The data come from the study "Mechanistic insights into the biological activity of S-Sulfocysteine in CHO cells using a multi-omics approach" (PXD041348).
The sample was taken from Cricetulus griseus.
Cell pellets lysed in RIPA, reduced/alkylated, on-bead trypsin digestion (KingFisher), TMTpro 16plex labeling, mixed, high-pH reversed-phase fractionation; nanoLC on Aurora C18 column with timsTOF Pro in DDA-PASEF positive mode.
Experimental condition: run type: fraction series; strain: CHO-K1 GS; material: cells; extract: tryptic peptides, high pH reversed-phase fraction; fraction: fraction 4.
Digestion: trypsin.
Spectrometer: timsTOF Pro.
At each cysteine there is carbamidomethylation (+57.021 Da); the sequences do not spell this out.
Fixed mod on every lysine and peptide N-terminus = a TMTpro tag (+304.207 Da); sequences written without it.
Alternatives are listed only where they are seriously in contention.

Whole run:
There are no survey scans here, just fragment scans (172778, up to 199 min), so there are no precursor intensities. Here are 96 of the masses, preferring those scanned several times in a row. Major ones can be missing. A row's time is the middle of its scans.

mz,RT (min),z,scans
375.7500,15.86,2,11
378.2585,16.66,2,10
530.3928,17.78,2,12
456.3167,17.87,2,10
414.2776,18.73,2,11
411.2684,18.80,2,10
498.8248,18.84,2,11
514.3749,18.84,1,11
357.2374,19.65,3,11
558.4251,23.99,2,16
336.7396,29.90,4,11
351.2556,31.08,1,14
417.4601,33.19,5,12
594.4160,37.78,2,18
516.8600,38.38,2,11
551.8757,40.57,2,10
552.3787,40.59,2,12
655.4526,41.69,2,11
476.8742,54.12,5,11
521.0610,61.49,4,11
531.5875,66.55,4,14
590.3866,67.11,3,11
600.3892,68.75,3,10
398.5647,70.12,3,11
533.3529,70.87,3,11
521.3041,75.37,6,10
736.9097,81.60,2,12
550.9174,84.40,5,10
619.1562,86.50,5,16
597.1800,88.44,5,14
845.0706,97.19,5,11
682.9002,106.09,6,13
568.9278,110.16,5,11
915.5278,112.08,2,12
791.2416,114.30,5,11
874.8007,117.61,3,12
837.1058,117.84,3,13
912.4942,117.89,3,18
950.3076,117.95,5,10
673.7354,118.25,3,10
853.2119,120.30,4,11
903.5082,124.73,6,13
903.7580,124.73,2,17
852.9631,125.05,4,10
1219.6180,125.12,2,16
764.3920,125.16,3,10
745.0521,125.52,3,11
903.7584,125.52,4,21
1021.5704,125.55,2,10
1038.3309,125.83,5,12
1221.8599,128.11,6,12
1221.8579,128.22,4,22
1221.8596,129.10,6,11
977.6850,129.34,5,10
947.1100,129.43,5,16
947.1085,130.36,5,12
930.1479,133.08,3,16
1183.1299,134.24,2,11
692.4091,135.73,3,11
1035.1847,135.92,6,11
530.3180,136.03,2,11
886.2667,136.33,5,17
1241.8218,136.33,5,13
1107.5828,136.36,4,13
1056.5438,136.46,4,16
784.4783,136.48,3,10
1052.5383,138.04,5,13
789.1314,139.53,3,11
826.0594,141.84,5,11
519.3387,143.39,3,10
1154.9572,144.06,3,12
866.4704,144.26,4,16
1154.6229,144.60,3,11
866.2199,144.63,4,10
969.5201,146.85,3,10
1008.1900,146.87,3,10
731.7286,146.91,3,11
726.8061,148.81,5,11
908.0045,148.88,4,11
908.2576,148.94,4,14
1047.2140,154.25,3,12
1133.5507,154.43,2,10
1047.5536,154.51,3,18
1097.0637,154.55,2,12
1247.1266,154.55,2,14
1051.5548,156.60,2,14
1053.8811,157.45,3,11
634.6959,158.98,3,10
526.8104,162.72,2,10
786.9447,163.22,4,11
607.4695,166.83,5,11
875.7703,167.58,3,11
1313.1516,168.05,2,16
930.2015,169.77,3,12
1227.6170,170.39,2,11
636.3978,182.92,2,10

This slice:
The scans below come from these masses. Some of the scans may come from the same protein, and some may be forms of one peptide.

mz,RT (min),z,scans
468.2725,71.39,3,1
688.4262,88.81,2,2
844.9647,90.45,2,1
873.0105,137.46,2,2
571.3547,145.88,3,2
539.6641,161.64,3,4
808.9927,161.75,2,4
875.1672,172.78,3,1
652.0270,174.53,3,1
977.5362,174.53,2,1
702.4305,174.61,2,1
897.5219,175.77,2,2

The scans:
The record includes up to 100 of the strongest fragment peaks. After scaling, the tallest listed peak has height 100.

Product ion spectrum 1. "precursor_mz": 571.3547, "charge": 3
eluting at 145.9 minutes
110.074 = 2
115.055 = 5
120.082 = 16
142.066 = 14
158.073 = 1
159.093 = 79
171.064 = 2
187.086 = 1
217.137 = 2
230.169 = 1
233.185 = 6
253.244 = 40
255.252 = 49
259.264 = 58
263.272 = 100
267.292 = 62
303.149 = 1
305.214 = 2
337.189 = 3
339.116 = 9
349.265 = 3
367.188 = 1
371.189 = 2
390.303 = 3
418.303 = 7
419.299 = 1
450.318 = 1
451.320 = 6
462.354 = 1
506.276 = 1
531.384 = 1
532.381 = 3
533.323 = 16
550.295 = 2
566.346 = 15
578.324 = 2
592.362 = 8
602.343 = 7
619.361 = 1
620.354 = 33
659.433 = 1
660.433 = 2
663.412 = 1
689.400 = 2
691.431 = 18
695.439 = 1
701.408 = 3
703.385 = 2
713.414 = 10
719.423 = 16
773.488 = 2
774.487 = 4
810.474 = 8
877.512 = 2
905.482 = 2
Fragment assignments: 451.320 -> y(1) +K | 418.303 -> b(1) +L | 531.384 -> b(2) +I | 659.433 -> b(3) +Q | 773.488 -> b(4) +N | 390.303 -> a(1) | 120.082 -> F immonium | 305.214 -> tag ion
Peptide call: LIQNVFEIK (0.55)

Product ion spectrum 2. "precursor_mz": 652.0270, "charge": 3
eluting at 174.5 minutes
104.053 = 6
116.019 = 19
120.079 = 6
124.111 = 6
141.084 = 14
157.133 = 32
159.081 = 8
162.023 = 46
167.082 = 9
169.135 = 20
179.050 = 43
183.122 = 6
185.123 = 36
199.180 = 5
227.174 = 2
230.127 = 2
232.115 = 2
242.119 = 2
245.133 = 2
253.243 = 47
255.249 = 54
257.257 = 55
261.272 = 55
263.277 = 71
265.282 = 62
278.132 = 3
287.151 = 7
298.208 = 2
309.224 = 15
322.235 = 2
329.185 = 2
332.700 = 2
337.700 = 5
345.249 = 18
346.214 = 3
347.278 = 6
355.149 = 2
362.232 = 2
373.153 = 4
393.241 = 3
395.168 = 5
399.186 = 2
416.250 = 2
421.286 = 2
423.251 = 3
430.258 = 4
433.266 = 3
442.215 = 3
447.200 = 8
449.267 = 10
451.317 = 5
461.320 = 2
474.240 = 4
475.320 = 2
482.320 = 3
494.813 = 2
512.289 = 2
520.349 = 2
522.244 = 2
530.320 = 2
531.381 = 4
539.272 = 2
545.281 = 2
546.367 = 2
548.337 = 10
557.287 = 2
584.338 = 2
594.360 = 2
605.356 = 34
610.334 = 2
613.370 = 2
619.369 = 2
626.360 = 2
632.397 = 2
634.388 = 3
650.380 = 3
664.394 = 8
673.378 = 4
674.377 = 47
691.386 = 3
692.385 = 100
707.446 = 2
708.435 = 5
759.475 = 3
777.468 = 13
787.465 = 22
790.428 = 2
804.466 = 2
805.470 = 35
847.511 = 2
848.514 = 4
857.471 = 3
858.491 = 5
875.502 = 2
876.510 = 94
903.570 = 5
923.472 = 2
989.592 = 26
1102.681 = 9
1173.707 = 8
Fragment assignments: 179.050 -> y(1) +C | 362.232 -> b(1) +G | 449.267 -> b(2) +S | 548.337 -> b(3) +V | 605.356 -> b(4) +G | 692.385 -> b(5) +S | 805.470 -> b(6) +I | 876.510 -> b(7) +A | 989.592 -> b(8) +L | 1102.681 -> b(9) +L | 1173.707 -> b(10) +A | 530.320 -> b(3)-H2O | 674.377 -> b(5)-H2O | 787.465 -> b(6)-H2O | 858.491 -> b(7)-H2O | 520.349 -> a(3) | 664.394 -> a(5) | 848.514 -> a(7) | 104.053 -> M immonium
Peptide call: GSVGSIALLALMGTTVC (0.99)

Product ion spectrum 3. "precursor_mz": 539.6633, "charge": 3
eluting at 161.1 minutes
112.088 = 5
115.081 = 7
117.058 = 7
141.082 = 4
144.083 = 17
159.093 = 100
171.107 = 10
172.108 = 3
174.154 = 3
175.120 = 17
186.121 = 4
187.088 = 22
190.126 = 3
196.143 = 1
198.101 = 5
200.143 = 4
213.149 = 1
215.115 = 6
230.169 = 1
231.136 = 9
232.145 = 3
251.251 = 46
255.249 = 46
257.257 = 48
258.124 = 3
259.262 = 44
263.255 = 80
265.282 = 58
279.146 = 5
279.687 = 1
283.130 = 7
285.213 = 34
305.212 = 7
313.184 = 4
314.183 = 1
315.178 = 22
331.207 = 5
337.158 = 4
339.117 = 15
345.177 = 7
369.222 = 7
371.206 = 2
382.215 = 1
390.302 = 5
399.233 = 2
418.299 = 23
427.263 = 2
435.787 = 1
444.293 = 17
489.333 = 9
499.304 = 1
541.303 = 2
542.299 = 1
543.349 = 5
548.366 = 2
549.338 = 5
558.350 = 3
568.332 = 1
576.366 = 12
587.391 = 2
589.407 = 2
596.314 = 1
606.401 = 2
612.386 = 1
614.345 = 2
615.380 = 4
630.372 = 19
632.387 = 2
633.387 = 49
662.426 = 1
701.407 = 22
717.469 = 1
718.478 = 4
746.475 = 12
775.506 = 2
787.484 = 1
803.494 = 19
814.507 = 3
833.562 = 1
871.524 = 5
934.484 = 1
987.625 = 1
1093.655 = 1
Fragment assignments: 175.120 -> y(1) +R | 232.145 -> y(2) +G | 331.207 -> y(3) +V | 444.293 -> y(4) +I | 630.372 -> y(5) +W | 701.407 -> y(6) +A | 814.507 -> y(7) +L | 871.524 -> y(8) +G | 418.299 -> b(1) +I | 489.333 -> b(2) +A | 576.366 -> b(3) +S | 633.387 -> b(4) +G | 746.475 -> b(5) +L | 803.494 -> b(6) +G | 987.625 -> b(8) +LA | 215.115 -> y(2)-NH3 | 314.183 -> y(3)-NH3 | 427.263 -> y(4)-NH3 | 399.233 -> y(7)-NH3++ | 558.350 -> b(3)-H2O | 615.380 -> b(4)-H2O | 390.302 -> a(1) | 548.366 -> a(3) | 718.478 -> a(5) | 371.206 -> int. LAW | 112.088 -> R-NH3 immonium | 159.093 -> W immonium | 305.212 -> tag ion
Peptide call: IASGLGLAWIVGR (0.99)

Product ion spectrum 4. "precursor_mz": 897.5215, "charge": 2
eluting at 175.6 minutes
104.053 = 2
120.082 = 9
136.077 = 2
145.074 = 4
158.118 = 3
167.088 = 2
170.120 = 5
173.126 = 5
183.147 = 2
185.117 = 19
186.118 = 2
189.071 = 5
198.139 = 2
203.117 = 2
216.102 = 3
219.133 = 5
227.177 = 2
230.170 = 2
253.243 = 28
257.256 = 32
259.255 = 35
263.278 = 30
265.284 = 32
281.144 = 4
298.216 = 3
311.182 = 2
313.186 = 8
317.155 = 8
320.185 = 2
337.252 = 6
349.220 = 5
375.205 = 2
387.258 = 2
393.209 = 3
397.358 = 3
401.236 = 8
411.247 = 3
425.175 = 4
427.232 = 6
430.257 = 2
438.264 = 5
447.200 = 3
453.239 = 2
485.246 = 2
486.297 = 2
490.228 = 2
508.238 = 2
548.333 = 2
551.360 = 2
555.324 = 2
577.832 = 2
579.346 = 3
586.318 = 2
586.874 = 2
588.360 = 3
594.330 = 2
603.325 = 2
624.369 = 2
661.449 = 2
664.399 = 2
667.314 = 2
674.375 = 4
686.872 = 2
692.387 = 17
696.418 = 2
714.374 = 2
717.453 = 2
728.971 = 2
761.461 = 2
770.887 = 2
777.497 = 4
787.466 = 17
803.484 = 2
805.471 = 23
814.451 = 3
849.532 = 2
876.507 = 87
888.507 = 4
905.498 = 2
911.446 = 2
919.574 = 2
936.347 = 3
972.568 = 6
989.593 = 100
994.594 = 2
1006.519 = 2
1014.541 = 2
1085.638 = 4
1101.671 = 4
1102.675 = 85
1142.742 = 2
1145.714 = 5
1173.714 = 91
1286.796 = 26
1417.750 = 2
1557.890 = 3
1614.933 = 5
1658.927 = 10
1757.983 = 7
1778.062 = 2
Relative to scan 2, this peptide measures about 160.03 Da lighter. Shared peaks include that scan's b(3), b(5), b(6), b(7), b(8), b(9) and b(10).
Fragment assignments: 219.133 -> y(2) +TV | 508.238 -> y(5) +MGT | 548.333 -> b(3) +GSV | 692.387 -> b(5) +GS | 805.471 -> b(6) +I | 876.507 -> b(7) +A | 989.593 -> b(8) +L | 1102.675 -> b(9) +L | 1173.714 -> b(10) +A | 1286.796 -> b(11) +L | 490.228 -> y(5)-H2O | 674.375 -> b(5)-H2O | 787.466 -> b(6)-H2O | 1557.890 -> b(14)-H2O | 1658.927 -> b(15)-H2O | 1145.714 -> a(10) | 888.507 -> p-H2O++ | 104.053 -> M immonium
Peptide call: GSVGSIALLALMGTTV (0.99)

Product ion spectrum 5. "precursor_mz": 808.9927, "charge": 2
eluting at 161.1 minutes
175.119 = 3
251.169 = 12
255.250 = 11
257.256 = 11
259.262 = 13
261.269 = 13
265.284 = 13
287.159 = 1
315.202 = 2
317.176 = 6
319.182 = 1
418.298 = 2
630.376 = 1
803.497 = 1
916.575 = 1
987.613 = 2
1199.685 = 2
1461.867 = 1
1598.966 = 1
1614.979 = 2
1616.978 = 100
The same neutral mass as scan 3, in a different charge state and at about the same time. Shared peaks include that scan's b(1), b(6), b(8), y(1) and y(5).
Fragment assignments: 175.119 -> y(1) +R | 630.376 -> y(5) | 1199.685 -> y(12) | 418.298 -> b(1) +I | 803.497 -> b(6) | 916.575 -> b(7) +L | 987.613 -> b(8) +A | 1616.978 -> p
Peptide call: IASGLGLAWIVGR (0.90)

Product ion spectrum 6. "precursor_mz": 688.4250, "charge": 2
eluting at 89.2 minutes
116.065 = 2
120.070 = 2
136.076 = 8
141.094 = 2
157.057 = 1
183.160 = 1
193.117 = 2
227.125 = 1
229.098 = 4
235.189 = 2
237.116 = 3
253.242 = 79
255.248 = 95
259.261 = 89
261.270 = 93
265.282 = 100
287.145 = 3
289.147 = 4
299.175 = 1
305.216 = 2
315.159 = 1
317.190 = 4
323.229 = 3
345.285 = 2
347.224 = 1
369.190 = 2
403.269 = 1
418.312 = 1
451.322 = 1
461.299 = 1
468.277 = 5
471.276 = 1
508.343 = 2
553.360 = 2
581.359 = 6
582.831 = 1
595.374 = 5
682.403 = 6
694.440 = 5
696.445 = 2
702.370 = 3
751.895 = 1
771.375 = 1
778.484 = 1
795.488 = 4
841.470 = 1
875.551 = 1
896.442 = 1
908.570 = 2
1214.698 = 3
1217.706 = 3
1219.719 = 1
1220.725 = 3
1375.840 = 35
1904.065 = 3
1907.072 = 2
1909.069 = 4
Fragment assignments: 451.322 -> y(1) +K | 508.343 -> y(2) +G | 595.374 -> y(3) +S | 682.403 -> y(4) +S | 795.488 -> y(5) +L | 908.570 -> y(6) +I | 468.277 -> b(1) +Y | 581.359 -> b(2) +I | 694.440 -> b(3) +L | 553.360 -> a(2) | 1375.840 -> p | 136.076 -> Y immonium | 305.216 -> tag ion
Peptide call: YILSSGK (0.90)

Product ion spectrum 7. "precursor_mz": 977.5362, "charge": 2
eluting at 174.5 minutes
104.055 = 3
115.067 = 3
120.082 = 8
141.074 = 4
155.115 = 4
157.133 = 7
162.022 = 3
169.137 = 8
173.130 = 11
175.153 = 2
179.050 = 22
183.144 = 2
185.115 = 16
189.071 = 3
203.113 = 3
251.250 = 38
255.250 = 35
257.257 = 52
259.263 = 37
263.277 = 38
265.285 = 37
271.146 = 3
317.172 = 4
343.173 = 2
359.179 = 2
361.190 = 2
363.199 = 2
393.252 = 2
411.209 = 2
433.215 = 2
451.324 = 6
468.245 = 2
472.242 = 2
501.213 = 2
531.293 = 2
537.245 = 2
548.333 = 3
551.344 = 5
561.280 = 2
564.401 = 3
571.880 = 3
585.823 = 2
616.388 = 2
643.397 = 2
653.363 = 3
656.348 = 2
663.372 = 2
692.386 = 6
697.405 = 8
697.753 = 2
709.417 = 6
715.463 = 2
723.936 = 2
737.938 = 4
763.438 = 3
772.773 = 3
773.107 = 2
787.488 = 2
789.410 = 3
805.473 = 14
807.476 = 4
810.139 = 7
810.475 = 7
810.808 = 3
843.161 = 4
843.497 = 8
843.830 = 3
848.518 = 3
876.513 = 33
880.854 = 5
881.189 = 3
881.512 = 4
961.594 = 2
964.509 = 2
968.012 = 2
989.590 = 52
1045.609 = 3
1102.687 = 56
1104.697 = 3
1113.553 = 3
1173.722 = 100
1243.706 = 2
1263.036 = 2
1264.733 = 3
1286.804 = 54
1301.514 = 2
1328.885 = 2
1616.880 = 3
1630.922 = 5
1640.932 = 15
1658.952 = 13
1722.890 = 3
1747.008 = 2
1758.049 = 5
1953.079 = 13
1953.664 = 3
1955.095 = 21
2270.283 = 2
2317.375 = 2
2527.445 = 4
Same neutral mass as scan 2, in a different charge state and at about the same time. The peaks in common include scan 2's b(3), b(5), b(6), b(7), b(8), b(9), b(10) and y(1).
Fragment assignments: 179.050 -> y(1) +C | 548.333 -> b(3) +GSV | 692.386 -> b(5) +GS | 805.473 -> b(6) +I | 876.513 -> b(7) +A | 989.590 -> b(8) +L | 1102.687 -> b(9) +L | 1173.722 -> b(10) +A | 1286.804 -> b(11) +L | 1658.952 -> b(15)-H2O | 1758.049 -> b(16)-H2O | 848.518 -> a(7) | 104.055 -> M immonium
Peptide call: GSVGSIALLALMGTTVC (0.99)

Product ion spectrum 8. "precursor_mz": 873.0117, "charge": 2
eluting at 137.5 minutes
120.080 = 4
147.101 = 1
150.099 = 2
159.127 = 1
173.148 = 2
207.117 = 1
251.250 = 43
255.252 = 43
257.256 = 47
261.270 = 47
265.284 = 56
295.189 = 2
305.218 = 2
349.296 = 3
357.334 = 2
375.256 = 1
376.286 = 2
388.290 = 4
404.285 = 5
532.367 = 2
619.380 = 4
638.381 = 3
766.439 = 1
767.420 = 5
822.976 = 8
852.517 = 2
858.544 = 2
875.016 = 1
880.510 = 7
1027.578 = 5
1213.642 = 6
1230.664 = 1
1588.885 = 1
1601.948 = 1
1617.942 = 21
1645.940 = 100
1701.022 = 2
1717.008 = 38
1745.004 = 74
Fragment assignments: no ion series assigned
Peptide call: no reliable match

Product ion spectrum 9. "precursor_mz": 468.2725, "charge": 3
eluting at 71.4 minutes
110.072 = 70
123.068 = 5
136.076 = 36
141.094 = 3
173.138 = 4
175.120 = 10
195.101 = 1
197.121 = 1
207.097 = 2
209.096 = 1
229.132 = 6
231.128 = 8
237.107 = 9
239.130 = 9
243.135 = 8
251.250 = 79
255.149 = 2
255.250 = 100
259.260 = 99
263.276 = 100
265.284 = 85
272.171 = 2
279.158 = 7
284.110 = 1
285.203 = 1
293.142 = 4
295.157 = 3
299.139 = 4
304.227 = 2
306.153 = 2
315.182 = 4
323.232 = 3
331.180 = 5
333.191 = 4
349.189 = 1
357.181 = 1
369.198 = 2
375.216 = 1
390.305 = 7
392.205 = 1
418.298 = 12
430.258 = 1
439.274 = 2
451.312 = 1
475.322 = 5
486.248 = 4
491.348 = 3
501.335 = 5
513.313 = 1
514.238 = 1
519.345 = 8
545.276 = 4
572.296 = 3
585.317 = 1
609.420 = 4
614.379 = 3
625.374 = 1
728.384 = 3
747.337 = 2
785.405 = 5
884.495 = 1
Fragment assignments: 175.120 -> y(1) +R | 272.171 -> y(2) +P | 572.296 -> y(4) +YH | 728.384 -> y(6) +GV | 785.405 -> y(7) +G | 418.298 -> b(1) +L | 519.345 -> b(2) +T | 255.149 -> y(2)-NH3 | 392.205 -> y(3)-NH3 | 501.335 -> b(2)-H2O | 390.305 -> a(1) | 491.348 -> a(2) | 110.072 -> H immonium | 136.076 -> Y immonium
Peptide call: LTVGGVYHPR (0.80)

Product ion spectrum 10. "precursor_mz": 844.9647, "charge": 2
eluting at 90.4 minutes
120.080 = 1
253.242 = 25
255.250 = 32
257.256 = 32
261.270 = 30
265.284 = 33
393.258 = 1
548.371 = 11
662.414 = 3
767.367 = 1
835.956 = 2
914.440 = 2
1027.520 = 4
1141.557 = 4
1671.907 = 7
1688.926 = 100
Fragment assignments: 548.371 -> y(2) +PK | 662.414 -> y(3) +N | 767.367 -> b(4) | 914.440 -> b(5) +F | 1027.520 -> b(6) +L | 1141.557 -> b(7) +N | 835.956 -> p-H2O++ | 1688.926 -> p | 120.080 -> F immonium
Peptide call: CTSNFLNPK (0.90)

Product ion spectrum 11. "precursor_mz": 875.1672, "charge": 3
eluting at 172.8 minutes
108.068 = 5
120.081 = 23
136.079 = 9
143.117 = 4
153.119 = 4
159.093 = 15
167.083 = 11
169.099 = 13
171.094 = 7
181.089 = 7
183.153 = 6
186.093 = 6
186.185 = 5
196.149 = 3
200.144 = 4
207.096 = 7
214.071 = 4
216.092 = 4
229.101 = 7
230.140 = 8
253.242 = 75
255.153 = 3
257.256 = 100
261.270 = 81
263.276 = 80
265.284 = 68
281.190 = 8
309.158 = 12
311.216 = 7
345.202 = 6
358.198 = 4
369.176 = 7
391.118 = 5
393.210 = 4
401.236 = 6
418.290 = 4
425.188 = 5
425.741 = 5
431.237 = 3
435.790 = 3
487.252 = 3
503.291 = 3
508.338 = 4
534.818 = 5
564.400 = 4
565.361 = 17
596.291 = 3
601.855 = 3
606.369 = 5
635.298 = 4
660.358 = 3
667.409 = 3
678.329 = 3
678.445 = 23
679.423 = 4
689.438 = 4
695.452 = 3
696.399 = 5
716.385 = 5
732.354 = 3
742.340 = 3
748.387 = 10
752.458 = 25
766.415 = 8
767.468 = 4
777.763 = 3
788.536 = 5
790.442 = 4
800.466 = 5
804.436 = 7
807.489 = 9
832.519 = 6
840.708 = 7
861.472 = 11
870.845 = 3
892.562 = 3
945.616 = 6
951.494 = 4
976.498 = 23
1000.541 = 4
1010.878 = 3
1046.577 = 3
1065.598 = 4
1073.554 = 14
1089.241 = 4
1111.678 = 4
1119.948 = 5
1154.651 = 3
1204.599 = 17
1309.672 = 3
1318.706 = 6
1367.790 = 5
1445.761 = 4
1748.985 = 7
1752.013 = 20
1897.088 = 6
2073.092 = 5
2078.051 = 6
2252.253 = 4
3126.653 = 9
Fragment assignments: 564.400 -> y(2) +IK | 695.452 -> y(3) +M | 752.458 -> y(4) +G | 748.387 -> b(5) | 861.472 -> b(6) +I | 976.498 -> b(7) +D | 1073.554 -> b(8) +P | 1204.599 -> b(9) +M | 767.468 -> y(11)-NH3++
Peptide call: SNGQGIDPMLLLTNLGMIK (0.90)

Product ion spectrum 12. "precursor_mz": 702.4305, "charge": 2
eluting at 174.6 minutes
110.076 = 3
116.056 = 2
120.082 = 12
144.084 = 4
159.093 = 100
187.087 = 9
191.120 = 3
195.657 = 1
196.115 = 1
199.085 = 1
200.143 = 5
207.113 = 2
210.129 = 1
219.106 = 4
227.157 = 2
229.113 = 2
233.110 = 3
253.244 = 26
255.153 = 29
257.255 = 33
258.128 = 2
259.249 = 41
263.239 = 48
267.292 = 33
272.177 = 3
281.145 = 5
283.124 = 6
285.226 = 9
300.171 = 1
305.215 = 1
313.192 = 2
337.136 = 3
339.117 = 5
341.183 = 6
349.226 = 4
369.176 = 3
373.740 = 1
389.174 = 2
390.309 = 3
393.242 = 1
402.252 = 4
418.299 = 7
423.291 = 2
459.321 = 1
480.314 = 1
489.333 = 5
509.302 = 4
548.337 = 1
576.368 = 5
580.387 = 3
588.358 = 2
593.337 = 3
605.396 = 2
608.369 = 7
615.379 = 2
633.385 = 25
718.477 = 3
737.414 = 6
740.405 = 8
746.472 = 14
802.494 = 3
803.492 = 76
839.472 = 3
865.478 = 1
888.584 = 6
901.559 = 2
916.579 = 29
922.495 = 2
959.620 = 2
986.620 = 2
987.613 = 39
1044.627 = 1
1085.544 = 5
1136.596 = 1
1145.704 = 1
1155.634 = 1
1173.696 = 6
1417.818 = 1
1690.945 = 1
Against scan 3, the neutral mass is about 213.12 Da lighter. Shared peaks include scan 3's b(1), b(2), b(3), b(4), b(5), b(6) and b(8).
Fragment assignments: 418.299 -> b(1) +I | 489.333 -> b(2) +A | 576.368 -> b(3) +S | 633.385 -> b(4) +G | 746.472 -> b(5) +L | 803.492 -> b(6) +G | 916.579 -> b(7) +L | 987.613 -> b(8) +A | 1173.696 -> b(9) +W | 615.379 -> b(4)-H2O | 390.309 -> a(1) | 605.396 -> a(4) | 718.477 -> a(5) | 888.584 -> a(7) | 959.620 -> a(8) | 1145.704 -> a(9) | 272.177 -> int. WI-CO | 300.171 -> int. WI | 159.093 -> W immonium | 305.215 -> tag ion
Peptide call: IASGLGLAWIV (0.99)

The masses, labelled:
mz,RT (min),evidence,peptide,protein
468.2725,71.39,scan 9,LTVGGVYHPR (uncertain),"Mgst3, if the peptide is right"
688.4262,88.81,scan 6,YILSSGK,Cstf1
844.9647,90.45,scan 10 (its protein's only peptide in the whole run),CTSNFLNPK,Myosin-binding protein H-like (G3I7A8) (rests on one peptide)
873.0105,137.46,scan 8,unlabelled,-
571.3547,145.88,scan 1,LIQNVFEIK (uncertain),"Exoc5, if the peptide is right"
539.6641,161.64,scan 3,IASGLGLAWIVGR,Mgst3
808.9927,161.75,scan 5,IASGLGLAWIVGR,Mgst3
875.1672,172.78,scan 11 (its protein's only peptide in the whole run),SNGQGIDPMLLLTNLGMIK,Panx1 (rests on one peptide)
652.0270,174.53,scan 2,GSVGSIALLALMGTTVC,Mgst3
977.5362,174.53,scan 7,GSVGSIALLALMGTTVC,Mgst3
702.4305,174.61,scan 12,IASGLGLAWIV,Mgst3
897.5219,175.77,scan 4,GSVGSIALLALMGTTV,Mgst3

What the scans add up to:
- Scans 2, 3, 4, 5, 7 and 12: 4 peptides of Glutathione S-transferase 3, mitochondrial (Mgst3, G3HPP3). These scans cover residues 85-97 and 115-131 of its 152 residues. Scan 9 may belong here too.